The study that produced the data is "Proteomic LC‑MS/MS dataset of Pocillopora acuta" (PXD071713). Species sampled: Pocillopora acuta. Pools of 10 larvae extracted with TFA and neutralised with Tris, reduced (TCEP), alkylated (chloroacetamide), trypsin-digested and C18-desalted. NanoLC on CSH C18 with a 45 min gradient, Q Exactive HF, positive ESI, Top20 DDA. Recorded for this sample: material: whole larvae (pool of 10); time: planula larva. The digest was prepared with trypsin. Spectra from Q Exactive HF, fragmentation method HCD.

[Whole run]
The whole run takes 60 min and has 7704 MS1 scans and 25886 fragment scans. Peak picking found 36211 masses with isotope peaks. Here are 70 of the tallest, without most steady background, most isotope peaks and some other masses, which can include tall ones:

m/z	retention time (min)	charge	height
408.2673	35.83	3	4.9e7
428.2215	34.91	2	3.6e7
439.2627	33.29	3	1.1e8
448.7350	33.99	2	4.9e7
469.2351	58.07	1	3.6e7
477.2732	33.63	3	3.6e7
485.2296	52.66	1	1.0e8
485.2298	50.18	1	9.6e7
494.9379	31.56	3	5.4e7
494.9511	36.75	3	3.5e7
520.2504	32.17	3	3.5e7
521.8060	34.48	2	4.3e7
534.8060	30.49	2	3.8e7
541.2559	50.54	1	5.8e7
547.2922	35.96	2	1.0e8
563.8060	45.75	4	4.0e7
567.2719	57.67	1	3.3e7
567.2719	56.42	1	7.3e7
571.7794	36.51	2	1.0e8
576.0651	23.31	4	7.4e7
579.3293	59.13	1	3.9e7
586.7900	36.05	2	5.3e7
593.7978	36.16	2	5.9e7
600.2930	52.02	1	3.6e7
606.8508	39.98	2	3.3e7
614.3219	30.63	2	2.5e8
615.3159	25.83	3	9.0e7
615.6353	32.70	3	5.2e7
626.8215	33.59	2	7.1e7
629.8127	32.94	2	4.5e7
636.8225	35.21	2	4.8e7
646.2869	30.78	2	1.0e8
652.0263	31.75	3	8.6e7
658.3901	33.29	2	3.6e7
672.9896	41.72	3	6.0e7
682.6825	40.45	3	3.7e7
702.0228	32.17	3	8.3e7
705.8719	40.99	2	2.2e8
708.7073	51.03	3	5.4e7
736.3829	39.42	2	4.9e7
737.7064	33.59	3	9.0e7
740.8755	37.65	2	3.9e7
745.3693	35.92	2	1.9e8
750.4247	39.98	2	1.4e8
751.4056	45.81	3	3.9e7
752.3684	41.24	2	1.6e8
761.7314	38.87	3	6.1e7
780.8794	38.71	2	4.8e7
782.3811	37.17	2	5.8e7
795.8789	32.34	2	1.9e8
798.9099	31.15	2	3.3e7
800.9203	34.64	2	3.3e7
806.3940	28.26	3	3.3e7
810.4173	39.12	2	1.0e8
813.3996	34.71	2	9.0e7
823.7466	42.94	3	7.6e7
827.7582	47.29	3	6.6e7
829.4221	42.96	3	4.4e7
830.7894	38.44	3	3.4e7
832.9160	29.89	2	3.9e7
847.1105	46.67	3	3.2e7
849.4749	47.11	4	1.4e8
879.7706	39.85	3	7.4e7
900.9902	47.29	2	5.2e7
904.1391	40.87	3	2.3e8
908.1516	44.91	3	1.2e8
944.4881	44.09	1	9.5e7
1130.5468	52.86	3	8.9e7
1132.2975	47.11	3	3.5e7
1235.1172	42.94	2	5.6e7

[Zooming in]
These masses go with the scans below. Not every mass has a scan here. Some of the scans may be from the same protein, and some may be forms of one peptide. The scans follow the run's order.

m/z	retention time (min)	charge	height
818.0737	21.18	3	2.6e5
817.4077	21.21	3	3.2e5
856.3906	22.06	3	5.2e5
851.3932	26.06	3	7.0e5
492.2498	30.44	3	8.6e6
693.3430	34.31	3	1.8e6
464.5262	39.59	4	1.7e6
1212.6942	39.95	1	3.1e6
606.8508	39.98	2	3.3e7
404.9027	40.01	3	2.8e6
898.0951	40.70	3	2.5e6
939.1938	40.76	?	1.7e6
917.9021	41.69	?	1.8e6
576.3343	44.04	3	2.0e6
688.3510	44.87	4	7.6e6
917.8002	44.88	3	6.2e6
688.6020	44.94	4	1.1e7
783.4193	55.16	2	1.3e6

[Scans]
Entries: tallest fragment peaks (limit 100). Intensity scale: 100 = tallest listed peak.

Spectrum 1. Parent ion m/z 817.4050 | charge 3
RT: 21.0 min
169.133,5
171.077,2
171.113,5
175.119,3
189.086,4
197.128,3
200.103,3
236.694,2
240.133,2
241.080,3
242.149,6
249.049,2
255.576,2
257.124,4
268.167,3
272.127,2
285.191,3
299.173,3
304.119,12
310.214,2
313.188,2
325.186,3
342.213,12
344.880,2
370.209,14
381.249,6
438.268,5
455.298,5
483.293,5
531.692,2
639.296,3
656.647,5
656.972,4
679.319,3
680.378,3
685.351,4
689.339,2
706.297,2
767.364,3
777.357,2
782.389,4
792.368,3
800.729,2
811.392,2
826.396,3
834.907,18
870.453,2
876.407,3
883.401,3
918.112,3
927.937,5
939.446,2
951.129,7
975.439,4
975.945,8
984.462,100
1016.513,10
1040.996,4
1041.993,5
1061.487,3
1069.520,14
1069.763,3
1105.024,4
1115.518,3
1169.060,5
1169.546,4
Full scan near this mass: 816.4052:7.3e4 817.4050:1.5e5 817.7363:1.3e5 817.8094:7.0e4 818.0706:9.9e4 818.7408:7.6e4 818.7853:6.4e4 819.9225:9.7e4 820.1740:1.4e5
Peaks accounted for:
175.119,y1
984.462,y19++
1040.996,y20++
1069.520,y21++
1105.024,y22++
1169.060,y24++
171.113,b2
242.149,b3
313.188,b4
370.209,b5
483.293,b6
975.945,y19-NH3++
285.191,a4
342.213,a5
455.298,a6
811.392,precursor-H2O+++
200.103,internal-GAA
257.124,internal-GAAG
268.167,internal-GLP
299.173,internal-QGL
325.186,internal-GLPG
Candidates, best first:
  IGAAGLPGEPGETGNQGLQGERGER (90%)

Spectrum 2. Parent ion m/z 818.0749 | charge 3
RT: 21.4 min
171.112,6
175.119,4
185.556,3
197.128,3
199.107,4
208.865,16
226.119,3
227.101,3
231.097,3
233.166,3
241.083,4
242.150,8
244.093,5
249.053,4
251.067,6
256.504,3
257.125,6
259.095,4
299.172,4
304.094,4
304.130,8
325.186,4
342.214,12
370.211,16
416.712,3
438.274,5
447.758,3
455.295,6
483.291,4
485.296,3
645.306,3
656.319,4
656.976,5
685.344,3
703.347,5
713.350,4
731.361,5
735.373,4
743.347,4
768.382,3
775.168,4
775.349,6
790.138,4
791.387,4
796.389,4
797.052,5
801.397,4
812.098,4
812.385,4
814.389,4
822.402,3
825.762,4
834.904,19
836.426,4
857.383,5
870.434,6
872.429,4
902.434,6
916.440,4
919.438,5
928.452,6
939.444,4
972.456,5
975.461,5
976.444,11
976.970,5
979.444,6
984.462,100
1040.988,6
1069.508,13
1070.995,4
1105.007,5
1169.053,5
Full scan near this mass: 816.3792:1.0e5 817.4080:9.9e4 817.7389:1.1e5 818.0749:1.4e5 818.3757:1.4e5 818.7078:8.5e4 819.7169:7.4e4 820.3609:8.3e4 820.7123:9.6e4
Peaks accounted for:
175.119,y1
703.347,y6
984.462,y19++
1040.988,y20++
1069.508,y21++
1169.053,y24++
171.112,b2
242.150,b3
370.211,b5
483.291,b6
685.344,y6-H2O
814.389,y7-NH3
975.461,y19-H2O++
342.214,a5
455.295,a6
257.125,internal-GAAG
299.172,internal-QGL
325.186,internal-GLPG
Candidates, best first:
  IGAAGLPGEPGETGNQGLQGERGER isolated at M+2 (90%)

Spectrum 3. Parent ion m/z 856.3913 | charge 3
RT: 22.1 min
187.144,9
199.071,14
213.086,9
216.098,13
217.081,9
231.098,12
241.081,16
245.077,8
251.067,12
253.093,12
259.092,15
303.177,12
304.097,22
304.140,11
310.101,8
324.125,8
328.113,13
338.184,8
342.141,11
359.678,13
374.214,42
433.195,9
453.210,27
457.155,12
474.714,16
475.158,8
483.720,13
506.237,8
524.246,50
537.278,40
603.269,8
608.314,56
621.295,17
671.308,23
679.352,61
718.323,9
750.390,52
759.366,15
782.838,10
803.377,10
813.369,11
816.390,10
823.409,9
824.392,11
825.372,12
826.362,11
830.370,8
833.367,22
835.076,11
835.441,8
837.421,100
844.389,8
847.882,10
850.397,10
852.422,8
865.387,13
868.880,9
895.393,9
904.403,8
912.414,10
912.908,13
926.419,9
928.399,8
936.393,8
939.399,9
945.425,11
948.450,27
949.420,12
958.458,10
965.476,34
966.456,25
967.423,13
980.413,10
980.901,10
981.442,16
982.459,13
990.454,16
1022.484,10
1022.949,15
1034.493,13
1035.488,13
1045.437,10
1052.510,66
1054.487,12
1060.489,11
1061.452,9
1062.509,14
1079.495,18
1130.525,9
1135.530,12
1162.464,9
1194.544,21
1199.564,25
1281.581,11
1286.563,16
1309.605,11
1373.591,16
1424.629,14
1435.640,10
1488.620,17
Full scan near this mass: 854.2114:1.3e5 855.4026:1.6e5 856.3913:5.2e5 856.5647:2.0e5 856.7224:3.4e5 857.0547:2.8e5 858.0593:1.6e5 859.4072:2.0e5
Peaks accounted for:
303.177,y2
374.214,y3
537.278,y4
608.314,y5
679.352,y6
750.390,y7
837.421,y8
965.476,y9
1052.510,y10
1199.564,y11
1286.563,y12
1373.591,y13
1488.620,y14
338.184,b3
453.210,b4
524.246,b5
621.295,b6
359.678,b7++
865.387,b8
433.195,b8++
483.720,b9++
1194.544,b11
1281.581,b12
980.413,b19++
948.450,y9-NH3
1034.493,y10-H2O
1035.488,y10-NH3
1309.605,y13-CH4SO
1424.629,y14-CH4SO
506.237,b5-H2O
474.714,b9-H2O++
936.393,b18-NH3++
850.397,precursor-H2O+++
216.098,internal-SQ
253.093,internal-HD
671.308,internal-PPM[+15.9949]TLD
Candidates, best first:
  SIHDAPPM[+15.9949]TLDSSM[+15.9949]SQSAAAYAQR (99%)

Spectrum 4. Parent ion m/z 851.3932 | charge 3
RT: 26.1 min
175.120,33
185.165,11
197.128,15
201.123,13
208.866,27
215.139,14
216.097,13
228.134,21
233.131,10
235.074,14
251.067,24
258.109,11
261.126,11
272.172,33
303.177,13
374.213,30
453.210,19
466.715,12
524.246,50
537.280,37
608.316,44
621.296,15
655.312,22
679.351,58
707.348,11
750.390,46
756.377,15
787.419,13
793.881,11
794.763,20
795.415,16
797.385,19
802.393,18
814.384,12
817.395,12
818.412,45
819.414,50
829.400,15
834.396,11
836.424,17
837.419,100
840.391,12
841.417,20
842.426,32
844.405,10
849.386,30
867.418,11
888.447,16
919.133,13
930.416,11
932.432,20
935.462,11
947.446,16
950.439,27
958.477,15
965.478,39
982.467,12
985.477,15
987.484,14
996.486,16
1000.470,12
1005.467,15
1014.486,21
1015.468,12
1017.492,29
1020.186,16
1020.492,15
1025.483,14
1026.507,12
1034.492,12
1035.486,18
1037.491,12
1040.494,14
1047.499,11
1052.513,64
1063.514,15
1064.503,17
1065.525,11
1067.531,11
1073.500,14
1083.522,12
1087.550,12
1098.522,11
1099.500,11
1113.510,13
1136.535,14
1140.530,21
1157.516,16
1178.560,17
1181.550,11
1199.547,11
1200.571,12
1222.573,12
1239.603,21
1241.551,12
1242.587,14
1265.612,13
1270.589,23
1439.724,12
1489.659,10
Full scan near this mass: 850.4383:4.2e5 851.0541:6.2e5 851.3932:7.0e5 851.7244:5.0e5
Peaks accounted for:
175.120,y1
303.177,y2
374.213,y3
537.280,y4
608.316,y5
679.351,y6
750.390,y7
837.419,y8
965.478,y9
1052.513,y10
1199.547,y11
201.123,b2
453.210,b4
524.246,b5
621.296,b6
849.386,b8
950.439,b9
1063.514,b10
1178.560,b11
819.414,y8-H2O
1034.492,y10-H2O
1035.486,y10-NH3
1181.550,y11-H2O
1222.573,y12-CH4SO
1005.467,y19-H2O++
932.432,b9-H2O
466.715,b9-H2O++
197.128,internal-TL-H2O
215.139,internal-TL
216.097,internal-SQ
235.074,internal-SM[+15.9949]
655.312,internal-PPMTLD
Candidates, best first:
  SIHDAPPMTLDSSM[+15.9949]SQSAAAYAQR isolated at M+1 (99%)

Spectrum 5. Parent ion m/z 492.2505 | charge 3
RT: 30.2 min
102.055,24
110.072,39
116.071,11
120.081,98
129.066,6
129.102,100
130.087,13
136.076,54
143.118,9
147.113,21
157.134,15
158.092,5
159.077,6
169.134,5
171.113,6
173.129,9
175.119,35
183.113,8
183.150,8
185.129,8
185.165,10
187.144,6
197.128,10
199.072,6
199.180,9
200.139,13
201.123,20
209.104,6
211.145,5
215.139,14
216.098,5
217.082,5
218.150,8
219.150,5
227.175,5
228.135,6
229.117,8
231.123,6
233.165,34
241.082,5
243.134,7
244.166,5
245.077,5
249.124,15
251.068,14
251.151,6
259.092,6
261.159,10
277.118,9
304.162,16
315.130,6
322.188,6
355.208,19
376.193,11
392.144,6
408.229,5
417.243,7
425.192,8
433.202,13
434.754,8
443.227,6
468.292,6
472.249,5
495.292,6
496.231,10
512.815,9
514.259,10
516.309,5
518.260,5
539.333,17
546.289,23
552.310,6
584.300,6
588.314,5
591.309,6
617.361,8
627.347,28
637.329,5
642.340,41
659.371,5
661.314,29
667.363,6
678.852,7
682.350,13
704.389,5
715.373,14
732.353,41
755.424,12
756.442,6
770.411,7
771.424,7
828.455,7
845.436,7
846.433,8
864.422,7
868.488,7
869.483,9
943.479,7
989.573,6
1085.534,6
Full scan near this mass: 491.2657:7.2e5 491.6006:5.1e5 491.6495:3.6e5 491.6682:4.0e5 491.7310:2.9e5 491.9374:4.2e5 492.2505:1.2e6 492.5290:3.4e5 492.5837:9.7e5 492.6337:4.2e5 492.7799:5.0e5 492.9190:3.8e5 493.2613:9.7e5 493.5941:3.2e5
Peaks accounted for: none
Candidates, best first: none found
Several fragments fit a peptide of similar m/z: AKQDALIADLEER, charge 3, m/z 491.26; its peaks: y1 175.119, b2 200.139, y2 304.162, y3 433.202, b4 443.227, b5 514.259, y4 546.289, b6 627.347, y5 661.314, y6 732.353, y7 845.436

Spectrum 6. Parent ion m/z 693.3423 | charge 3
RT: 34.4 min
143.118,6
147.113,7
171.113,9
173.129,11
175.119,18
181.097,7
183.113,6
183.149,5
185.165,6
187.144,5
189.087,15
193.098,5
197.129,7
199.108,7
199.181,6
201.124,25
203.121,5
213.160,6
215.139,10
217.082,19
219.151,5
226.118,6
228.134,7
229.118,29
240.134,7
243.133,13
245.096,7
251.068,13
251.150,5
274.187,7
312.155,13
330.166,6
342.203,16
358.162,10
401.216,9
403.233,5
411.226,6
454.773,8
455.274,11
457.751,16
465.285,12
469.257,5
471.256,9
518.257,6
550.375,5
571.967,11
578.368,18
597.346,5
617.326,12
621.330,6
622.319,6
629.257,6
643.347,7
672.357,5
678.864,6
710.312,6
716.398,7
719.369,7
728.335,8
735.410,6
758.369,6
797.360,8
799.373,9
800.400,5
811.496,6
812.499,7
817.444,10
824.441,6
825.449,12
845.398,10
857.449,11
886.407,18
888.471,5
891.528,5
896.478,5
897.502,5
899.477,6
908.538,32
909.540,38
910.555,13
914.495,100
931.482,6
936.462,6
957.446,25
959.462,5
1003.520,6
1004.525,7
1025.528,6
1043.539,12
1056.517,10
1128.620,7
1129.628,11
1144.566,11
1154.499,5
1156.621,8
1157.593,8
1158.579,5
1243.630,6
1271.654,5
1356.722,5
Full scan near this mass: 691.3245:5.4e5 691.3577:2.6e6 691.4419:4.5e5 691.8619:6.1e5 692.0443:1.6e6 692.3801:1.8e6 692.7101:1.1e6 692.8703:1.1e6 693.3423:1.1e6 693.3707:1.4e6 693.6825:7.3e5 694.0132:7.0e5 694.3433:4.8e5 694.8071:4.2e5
Peaks accounted for:
175.119,y1
401.216,y3
643.347,y5
758.369,y6
845.398,y7
1144.566,y10
1243.630,y11
622.319,y11++
1356.722,y12
678.864,y12++
735.410,y13++
857.449,y15++
571.967,y15+++
217.082,b2
800.400,y14-NH3++
825.449,y15-CH4SO++
189.087,a2
Candidates, best first:
  SEFPM[+15.9949]ILVGNKSDLEPER isolated at M+1 (85%)

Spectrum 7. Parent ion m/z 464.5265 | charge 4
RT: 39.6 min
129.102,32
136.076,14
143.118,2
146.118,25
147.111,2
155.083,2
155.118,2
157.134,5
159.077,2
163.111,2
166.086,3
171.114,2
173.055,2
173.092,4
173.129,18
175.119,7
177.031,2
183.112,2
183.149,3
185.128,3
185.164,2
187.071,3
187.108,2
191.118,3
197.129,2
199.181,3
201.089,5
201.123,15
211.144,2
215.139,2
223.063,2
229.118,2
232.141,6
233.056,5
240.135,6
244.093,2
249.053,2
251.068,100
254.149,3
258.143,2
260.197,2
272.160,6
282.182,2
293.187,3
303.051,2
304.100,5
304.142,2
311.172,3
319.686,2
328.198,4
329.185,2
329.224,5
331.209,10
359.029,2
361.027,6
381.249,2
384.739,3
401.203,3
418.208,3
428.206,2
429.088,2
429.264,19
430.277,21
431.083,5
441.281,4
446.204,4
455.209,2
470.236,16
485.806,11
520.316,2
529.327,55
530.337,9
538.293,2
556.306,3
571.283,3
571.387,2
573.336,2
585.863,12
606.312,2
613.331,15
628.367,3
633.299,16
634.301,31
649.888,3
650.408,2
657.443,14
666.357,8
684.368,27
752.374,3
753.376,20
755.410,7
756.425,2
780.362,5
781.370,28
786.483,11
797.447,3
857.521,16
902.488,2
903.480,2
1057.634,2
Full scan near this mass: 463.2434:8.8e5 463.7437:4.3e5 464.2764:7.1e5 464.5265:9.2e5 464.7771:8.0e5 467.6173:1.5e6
Peaks accounted for:
175.119,y1
232.141,y2
331.209,y3
430.277,y4
657.443,y6
329.224,y6++
786.483,y7
857.521,y8
429.264,y8++
485.806,y9++
1057.634,y10
529.327,y10++
585.863,y11++
649.888,y13++
328.198,b3
441.281,b4
556.306,b5
613.331,b6
684.368,b7
797.447,b8
384.739,y7-H2O++
520.316,y10-H2O++
240.135,b2-NH3
311.172,b3-NH3
538.293,b5-H2O
666.357,b7-H2O
244.093,internal-DGA
254.149,internal-AIS-H2O
272.160,internal-AIS
329.185,internal-AEK
401.203,internal-SLAE
Candidates, best first:
  KQALDGAISLAEKVVVGR isolated at M+1 (99%)

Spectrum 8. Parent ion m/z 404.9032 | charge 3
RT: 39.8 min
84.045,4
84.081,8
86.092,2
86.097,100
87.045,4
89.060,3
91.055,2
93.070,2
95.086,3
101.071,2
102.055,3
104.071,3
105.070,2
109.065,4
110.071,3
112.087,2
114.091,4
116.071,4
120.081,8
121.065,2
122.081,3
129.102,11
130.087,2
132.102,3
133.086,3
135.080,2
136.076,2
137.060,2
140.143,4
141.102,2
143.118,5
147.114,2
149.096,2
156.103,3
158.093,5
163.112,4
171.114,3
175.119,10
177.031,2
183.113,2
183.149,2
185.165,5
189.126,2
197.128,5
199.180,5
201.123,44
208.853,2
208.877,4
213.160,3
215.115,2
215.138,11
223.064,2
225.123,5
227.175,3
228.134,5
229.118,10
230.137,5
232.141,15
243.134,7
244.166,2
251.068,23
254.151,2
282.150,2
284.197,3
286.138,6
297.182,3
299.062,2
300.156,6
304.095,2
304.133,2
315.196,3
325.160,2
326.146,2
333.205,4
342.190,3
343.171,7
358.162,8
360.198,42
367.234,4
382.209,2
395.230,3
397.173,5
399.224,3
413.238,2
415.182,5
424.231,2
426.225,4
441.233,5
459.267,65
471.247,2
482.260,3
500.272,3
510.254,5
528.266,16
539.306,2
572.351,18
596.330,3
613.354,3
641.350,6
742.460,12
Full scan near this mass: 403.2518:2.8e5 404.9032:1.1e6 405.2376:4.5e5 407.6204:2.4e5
Peaks accounted for:
175.119,y1
232.141,y2
360.198,y3
459.267,y4
230.137,y4++
572.351,y5
742.460,y7
229.118,b2
358.162,b3
471.247,b4
528.266,b5
641.350,b6
158.093,y1-NH3
215.115,y2-NH3
342.190,y3-H2O
343.171,y3-NH3
510.254,b5-H2O
201.123,a2
500.272,a5
613.354,a6
399.224,precursor-NH3+++
143.118,internal-LG-CO
171.114,internal-LG
185.165,internal-IV-CO
199.180,internal-LI-CO
213.160,internal-IV
215.138,internal-IE-CO
225.123,internal-IE-H2O
227.175,internal-LI
228.134,internal-VQ
243.134,internal-IE
284.197,internal-LGL
300.156,internal-ELG
413.238,internal-IELG
84.045,Imm-E-H2O
86.097,Imm-L/I
101.071,Imm-Q
102.055,Imm-E
112.087,Imm-R-NH3
Candidates, best first:
  DIELGLIVQGR (99%)

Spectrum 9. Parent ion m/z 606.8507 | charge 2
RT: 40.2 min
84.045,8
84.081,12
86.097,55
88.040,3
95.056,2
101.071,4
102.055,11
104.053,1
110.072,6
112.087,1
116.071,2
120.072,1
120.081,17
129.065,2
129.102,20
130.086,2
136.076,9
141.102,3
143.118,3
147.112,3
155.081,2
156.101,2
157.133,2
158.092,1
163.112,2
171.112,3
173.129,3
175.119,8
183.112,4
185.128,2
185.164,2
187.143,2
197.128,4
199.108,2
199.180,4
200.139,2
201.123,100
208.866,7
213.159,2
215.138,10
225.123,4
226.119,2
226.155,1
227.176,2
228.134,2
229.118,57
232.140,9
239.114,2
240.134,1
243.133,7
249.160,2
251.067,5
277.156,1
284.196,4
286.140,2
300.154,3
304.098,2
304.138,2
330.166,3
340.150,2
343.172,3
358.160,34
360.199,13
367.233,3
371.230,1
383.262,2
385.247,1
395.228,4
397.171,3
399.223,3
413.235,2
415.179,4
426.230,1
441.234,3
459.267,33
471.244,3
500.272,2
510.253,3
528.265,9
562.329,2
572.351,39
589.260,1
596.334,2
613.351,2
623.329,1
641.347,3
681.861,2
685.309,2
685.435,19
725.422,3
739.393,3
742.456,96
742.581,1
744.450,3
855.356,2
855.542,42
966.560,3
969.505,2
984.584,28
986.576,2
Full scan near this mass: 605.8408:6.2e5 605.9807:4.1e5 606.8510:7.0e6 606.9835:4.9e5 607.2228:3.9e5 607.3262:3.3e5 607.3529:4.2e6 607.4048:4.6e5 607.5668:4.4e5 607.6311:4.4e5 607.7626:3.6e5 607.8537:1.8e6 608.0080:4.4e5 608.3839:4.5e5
The same neutral mass as scan 8, at another charge and at about the same time. The peaks in common include scan 8's b5, b6, y1, y2, y3, y4, y5 and y7.
Peaks accounted for:
175.119,y1
232.140,y2
360.199,y3
459.267,y4
572.351,y5
685.435,y6
742.456,y7
855.542,y8
984.584,y9
229.118,b2
358.160,b3
471.244,b4
528.265,b5
641.347,b6
158.092,y1-NH3
343.172,y3-NH3
340.150,b3-H2O
510.253,b5-H2O
88.040,a1
201.123,a2
330.166,a3
500.272,a5
613.351,a6
143.118,internal-LG-CO
171.112,internal-LG
185.164,internal-IV-CO
199.180,internal-LI-CO
200.139,internal-VQ-CO
213.159,internal-IV
215.138,internal-IE-CO
225.123,internal-IE-H2O
227.176,internal-LI
228.134,internal-VQ
243.133,internal-IE
284.196,internal-LGL
300.154,internal-ELG
383.262,internal-GLIV
84.045,Imm-E-H2O
86.097,Imm-L/I
101.071,Imm-Q
102.055,Imm-E
112.087,Imm-R-NH3
Candidates, best first:
  DIELGLIVQGR (99%)

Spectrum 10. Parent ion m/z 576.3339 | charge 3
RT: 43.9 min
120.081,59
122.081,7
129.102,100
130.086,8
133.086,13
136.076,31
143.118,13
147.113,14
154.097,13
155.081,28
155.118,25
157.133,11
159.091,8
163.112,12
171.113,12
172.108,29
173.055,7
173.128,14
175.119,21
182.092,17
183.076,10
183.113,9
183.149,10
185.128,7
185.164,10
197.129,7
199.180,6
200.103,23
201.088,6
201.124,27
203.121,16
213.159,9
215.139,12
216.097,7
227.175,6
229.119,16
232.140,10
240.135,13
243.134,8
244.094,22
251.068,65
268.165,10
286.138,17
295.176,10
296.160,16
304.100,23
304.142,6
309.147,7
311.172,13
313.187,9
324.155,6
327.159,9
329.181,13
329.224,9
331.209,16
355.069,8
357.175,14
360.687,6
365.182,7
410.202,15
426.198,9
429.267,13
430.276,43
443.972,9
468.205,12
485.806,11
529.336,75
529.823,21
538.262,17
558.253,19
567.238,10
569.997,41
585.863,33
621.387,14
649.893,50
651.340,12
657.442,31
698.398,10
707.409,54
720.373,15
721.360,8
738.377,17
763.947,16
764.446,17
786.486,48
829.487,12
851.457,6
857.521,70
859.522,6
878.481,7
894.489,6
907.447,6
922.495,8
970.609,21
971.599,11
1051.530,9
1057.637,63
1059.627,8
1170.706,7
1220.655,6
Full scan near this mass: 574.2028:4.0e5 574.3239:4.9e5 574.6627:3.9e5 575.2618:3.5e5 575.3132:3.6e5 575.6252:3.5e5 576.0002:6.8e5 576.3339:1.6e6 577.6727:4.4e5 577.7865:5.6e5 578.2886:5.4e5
Peaks accounted for:
175.119,y1
232.140,y2
331.209,y3
430.276,y4
657.442,y6
329.224,y6++
786.486,y7
857.521,y8
429.267,y8++
970.609,y9
485.806,y9++
1057.637,y10
1170.706,y11
585.863,y11++
621.387,y12++
649.893,y13++
707.409,y14++
763.947,y15++
200.103,b2
313.187,b3
698.398,b14++
182.092,b2-H2O
183.076,b2-NH3
295.176,b3-H2O
296.160,b3-NH3
410.202,b4-H2O
468.205,b5-NH3
538.262,b6-H2O
651.340,b7-H2O
738.377,b8-H2O
851.457,b9-H2O
922.495,b10-H2O
1051.530,b11-H2O
172.108,a2
569.997,precursor-H2O+++
157.133,internal-AL-CO
173.055,internal-DG
173.128,internal-IS-CO
183.113,internal-IS-H2O
185.128,internal-AL
201.088,internal-AE
201.124,internal-IS
229.119,internal-LD
244.094,internal-DGA
286.138,internal-LDG
311.172,internal-AEK-H2O
329.181,internal-AEK
357.175,internal-ALDG
764.446,y15++ M+1
Candidates, best first:
  QALDGAISLAEKVVVGR isolated at M+1 (99%)

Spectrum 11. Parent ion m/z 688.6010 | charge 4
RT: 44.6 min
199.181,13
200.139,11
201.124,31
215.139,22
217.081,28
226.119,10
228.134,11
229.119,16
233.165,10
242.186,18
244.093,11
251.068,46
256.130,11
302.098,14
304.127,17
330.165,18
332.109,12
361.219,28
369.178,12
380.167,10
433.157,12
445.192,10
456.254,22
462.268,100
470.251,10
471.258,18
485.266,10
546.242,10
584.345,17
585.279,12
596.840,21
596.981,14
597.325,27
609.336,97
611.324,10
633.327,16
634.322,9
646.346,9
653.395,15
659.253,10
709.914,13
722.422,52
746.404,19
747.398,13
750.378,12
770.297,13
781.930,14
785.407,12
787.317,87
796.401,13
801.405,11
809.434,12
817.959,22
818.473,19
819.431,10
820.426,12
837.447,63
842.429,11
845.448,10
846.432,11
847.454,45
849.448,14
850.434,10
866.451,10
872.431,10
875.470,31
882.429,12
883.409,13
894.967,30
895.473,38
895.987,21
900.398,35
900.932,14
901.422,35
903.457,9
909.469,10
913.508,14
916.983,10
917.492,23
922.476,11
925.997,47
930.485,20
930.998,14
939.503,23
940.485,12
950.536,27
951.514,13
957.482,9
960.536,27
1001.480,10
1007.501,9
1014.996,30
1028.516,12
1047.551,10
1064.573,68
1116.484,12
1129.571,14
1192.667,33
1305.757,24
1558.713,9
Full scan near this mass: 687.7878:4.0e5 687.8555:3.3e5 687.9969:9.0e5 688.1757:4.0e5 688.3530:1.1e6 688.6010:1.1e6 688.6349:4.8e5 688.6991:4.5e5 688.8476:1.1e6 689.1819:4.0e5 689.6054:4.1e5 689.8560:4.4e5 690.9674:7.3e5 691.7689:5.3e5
Peaks accounted for:
361.219,y3
462.268,y4
609.336,y5
722.422,y6
837.447,y7
950.536,y8
1064.573,y9
1192.667,y10
596.840,y10++
1305.757,y11
709.914,y12++
817.959,y14++
875.470,y15++
925.997,y16++
302.098,b3
659.253,b6
787.317,b8
900.398,b9
1116.484,b11
1558.713,b15
900.932,b17++
957.482,b18++
1014.996,b19++
819.431,y7-H2O
820.426,y7-NH3
1047.551,y9-NH3
809.434,y14-NH3++
916.983,y16-H2O++
917.492,y16-NH3++
770.297,b8-NH3
200.139,internal-NI-CO
201.124,internal-ID-CO
215.139,internal-IT
217.081,internal-TD
228.134,internal-NI
229.119,internal-ID
242.186,internal-LK
244.093,internal-DGA
330.165,internal-ITD
332.109,internal-DSE
433.157,internal-TDSE
445.192,internal-DSEI
471.258,internal-KNID
Candidates, best first:
  ADDNKDGAITDSEILKNIDLFTSVR isolated at M+1 (99%)

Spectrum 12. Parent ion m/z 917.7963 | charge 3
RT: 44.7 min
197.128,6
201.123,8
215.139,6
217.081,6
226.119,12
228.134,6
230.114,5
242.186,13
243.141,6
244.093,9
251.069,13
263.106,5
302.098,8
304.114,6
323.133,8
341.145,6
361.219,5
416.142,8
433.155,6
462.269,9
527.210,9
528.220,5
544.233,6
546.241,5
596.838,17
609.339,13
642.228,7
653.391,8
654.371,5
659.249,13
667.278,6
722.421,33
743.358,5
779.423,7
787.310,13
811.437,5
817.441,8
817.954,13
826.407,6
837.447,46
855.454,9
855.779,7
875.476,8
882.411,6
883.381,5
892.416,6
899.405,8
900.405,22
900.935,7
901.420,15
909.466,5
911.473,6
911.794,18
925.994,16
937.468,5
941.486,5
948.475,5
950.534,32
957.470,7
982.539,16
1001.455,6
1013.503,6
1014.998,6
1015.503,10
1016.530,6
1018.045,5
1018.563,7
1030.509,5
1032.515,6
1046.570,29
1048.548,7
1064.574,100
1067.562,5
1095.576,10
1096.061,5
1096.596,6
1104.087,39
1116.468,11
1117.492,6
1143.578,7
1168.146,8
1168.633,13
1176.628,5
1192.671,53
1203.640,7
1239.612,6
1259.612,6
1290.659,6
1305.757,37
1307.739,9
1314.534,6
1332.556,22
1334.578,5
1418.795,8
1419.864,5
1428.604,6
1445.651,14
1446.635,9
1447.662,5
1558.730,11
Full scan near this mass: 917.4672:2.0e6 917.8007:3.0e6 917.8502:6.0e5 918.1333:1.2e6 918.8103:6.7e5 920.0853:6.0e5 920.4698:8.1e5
Peaks accounted for:
361.219,y3
462.269,y4
609.339,y5
722.421,y6
837.447,y7
950.534,y8
1064.574,y9
1192.671,y10
596.838,y10++
1305.757,y11
653.391,y11++
817.954,y14++
875.476,y15++
925.994,y16++
982.539,y17++
1018.045,y18++
1046.570,y19++
1104.087,y20++
1168.146,y21++
302.098,b3
416.142,b4
544.233,b5
787.310,b8
900.405,b9
1001.455,b10
1116.468,b11
1332.556,b13
1445.651,b14
1558.730,b15
900.935,b17++
957.470,b18++
1014.998,b19++
1095.576,y20-NH3++
527.210,b5-NH3
642.228,b6-NH3
882.411,b9-H2O
883.381,b9-NH3
1314.534,b13-H2O
1428.604,b14-NH3
892.416,b17-NH3++
948.475,b18-H2O++
911.473,precursor-H2O+++
911.794,precursor-NH3+++
197.128,internal-IT-H2O
215.139,internal-IT
217.081,internal-TD
228.134,internal-NI
242.186,internal-LK
244.093,internal-DGA
304.114,internal-TDS
433.155,internal-TDSE
1015.503,b19++ M+1
Candidates, best first:
  ADDNKDGAITDSEILKNIDLFTSVR isolated at M+1 (99%)

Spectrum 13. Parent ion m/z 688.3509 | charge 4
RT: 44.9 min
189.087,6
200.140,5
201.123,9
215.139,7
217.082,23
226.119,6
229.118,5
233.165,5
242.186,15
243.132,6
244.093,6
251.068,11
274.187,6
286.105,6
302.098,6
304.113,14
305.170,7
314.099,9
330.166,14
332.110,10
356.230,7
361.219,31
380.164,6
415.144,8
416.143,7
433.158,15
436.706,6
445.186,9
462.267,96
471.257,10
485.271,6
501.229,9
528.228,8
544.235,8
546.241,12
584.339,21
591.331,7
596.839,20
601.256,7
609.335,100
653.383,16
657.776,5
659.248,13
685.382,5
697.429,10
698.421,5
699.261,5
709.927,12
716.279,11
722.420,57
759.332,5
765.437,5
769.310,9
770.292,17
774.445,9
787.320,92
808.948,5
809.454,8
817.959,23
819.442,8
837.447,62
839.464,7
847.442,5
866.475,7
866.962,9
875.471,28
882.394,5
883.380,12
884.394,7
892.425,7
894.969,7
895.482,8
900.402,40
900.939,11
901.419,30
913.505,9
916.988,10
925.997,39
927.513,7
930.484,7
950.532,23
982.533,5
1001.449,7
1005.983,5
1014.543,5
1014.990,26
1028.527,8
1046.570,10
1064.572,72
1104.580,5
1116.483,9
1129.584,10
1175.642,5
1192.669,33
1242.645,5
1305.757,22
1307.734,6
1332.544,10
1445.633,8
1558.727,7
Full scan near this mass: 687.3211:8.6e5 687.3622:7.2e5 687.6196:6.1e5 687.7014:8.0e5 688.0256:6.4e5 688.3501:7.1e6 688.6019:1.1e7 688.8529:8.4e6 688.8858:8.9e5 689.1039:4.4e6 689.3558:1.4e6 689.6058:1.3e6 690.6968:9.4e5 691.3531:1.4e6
Peaks accounted for:
274.187,y2
361.219,y3
462.267,y4
609.335,y5
305.170,y5++
722.420,y6
837.447,y7
950.532,y8
1064.572,y9
1192.669,y10
596.839,y10++
1305.757,y11
653.383,y11++
709.927,y12++
774.445,y13++
817.959,y14++
875.471,y15++
925.997,y16++
982.533,y17++
1046.570,y19++
302.098,b3
416.143,b4
544.235,b5
716.279,b7
787.320,b8
900.402,b9
1001.449,b10
501.229,b10++
1116.483,b11
1332.544,b13
1445.633,b14
1558.727,b15
900.939,b17++
1014.990,b19++
591.331,y5-H2O
819.442,y7-H2O
1175.642,y10-NH3
765.437,y13-H2O++
808.948,y14-H2O++
809.454,y14-NH3++
866.475,y15-H2O++
866.962,y15-NH3++
916.988,y16-H2O++
699.261,b7-NH3
769.310,b8-H2O
770.292,b8-NH3
882.394,b9-H2O
883.380,b9-NH3
657.776,b13-H2O++
892.425,b17-NH3++
1005.983,b19-H2O++
759.332,a8
189.087,internal-TS
201.123,internal-ID-CO
215.139,internal-IT
217.082,internal-TD
229.118,internal-ID
242.186,internal-LK
243.132,internal-EI
244.093,internal-DGA
286.105,internal-TDS-H2O
304.113,internal-TDS
314.099,internal-DSE-H2O
330.166,internal-ITD
332.110,internal-DSE
356.230,internal-LKN
433.158,internal-TDSE
471.257,internal-KNID
Candidates, best first:
  ADDNKDGAITDSEILKNIDLFTSVR (99%)

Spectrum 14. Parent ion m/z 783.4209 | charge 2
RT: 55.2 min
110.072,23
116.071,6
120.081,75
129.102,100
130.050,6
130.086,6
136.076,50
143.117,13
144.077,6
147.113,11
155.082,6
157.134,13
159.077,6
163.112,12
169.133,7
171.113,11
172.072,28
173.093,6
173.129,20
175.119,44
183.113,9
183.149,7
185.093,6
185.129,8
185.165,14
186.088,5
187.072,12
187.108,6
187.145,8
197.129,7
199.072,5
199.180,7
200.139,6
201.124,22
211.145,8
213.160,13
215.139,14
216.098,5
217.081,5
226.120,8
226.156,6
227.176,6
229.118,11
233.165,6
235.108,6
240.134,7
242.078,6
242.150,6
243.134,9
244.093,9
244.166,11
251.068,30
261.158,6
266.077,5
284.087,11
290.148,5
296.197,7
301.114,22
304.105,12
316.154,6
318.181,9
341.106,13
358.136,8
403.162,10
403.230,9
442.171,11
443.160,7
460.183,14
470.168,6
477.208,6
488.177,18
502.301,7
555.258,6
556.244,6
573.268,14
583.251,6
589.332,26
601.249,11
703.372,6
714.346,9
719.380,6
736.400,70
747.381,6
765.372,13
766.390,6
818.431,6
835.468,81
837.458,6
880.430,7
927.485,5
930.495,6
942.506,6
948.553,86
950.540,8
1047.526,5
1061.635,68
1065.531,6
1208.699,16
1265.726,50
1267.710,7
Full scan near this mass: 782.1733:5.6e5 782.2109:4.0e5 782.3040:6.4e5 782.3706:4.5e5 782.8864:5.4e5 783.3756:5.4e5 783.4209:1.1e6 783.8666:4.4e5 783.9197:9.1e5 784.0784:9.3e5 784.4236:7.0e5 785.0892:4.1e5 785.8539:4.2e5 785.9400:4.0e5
Peaks accounted for:
175.119,y1
290.148,y2
403.230,y3
502.301,y4
589.332,y5
736.400,y6
835.468,y7
948.553,y8
1061.635,y9
1208.699,y10
1265.726,y11
172.072,b2
301.114,b3
358.136,b4
284.087,b3-NH3
341.106,b4-NH3
488.177,b5-NH3
714.346,b7-NH3
144.077,a2
159.077,internal-GE-CO
185.165,internal-LV-CO
187.072,internal-GE
187.108,internal-SV
199.180,internal-LL-CO
201.124,internal-ID-CO
213.160,internal-LV
227.176,internal-LL
229.118,internal-ID
233.165,internal-FL-CO
235.108,internal-FS
244.093,internal-GEG
261.158,internal-FL
318.181,internal-GFL
120.081,Imm-F
Candidates, best first:
  NGEGFLLVFSVIDR (99%)

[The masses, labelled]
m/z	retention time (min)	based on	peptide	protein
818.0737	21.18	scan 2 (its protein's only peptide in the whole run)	IGAAGLPGEPGETGNQGLQGERGER isolated at M+2	Fibrillar collagen NC1 domain-containing protein (A0AAU9VRY1) (rests on one peptide)
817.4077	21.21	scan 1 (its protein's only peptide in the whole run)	IGAAGLPGEPGETGNQGLQGERGER	Fibrillar collagen NC1 domain-containing protein (A0AAU9VRY1) (rests on one peptide)
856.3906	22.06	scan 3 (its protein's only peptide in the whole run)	SIHDAPPM[+15.9949]TLDSSM[+15.9949]SQSAAAYAQR	SCP domain-containing protein (A0A3M6UHR5) (rests on one peptide)
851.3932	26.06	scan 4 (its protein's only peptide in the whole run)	SIHDAPPMTLDSSM[+15.9949]SQSAAAYAQR isolated at M+1	SCP domain-containing protein (A0A3M6UHR5) (rests on one peptide)
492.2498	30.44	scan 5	no label	-
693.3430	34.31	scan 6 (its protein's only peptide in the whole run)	SEFPM[+15.9949]ILVGNKSDLEPER isolated at M+1	Small monomeric GTPase (A0A3M6TKM7) (rests on one peptide)
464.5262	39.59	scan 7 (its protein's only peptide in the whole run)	KQALDGAISLAEKVVVGR isolated at M+1	Dolichyl-diphosphooligosaccharide--protein glycosyltransferase subunit 1 (A0A3M6TRI0) (rests on one peptide)
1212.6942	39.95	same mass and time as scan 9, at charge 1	DIELGLIVQGR	Uncharacterized protein (A0A3M6T7L0)
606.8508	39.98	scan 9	DIELGLIVQGR	Uncharacterized protein (A0A3M6T7L0)
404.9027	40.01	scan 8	DIELGLIVQGR	Uncharacterized protein (A0A3M6T7L0)
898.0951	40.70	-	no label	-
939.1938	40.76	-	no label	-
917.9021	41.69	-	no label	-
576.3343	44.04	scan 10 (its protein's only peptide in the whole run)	QALDGAISLAEKVVVGR isolated at M+1	Dolichyl-diphosphooligosaccharide--protein glycosyltransferase subunit 1 (A0A3M6TRI0) (rests on one peptide)
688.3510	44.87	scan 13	ADDNKDGAITDSEILKNIDLFTSVR	EF-hand domain-containing protein (A0A3M6TVF5)
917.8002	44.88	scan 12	ADDNKDGAITDSEILKNIDLFTSVR isolated at M+1	EF-hand domain-containing protein (A0A3M6TVF5)
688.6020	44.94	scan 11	ADDNKDGAITDSEILKNIDLFTSVR isolated at M+1	EF-hand domain-containing protein (A0A3M6TVF5)
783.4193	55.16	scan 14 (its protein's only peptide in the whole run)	NGEGFLLVFSVIDR	Small monomeric GTPase (A0A3M6TKM7) (rests on one peptide)

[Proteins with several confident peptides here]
- Scans 6 and 14: 2 peptides of Small monomeric GTPase (pdam_00006645, A0A3M6TKM7, Pocillopora damicornis). These scans cover residues 81-94 and 115-132 of its 197 residues.
- Scans 7 and 10: 2 peptides of Dolichyl-diphosphooligosaccharide--protein glycosyltransferase subunit 1 (pdam_00019803, A0A3M6TRI0, Pocillopora damicornis). These scans cover residues 554-571 of its 602 residues.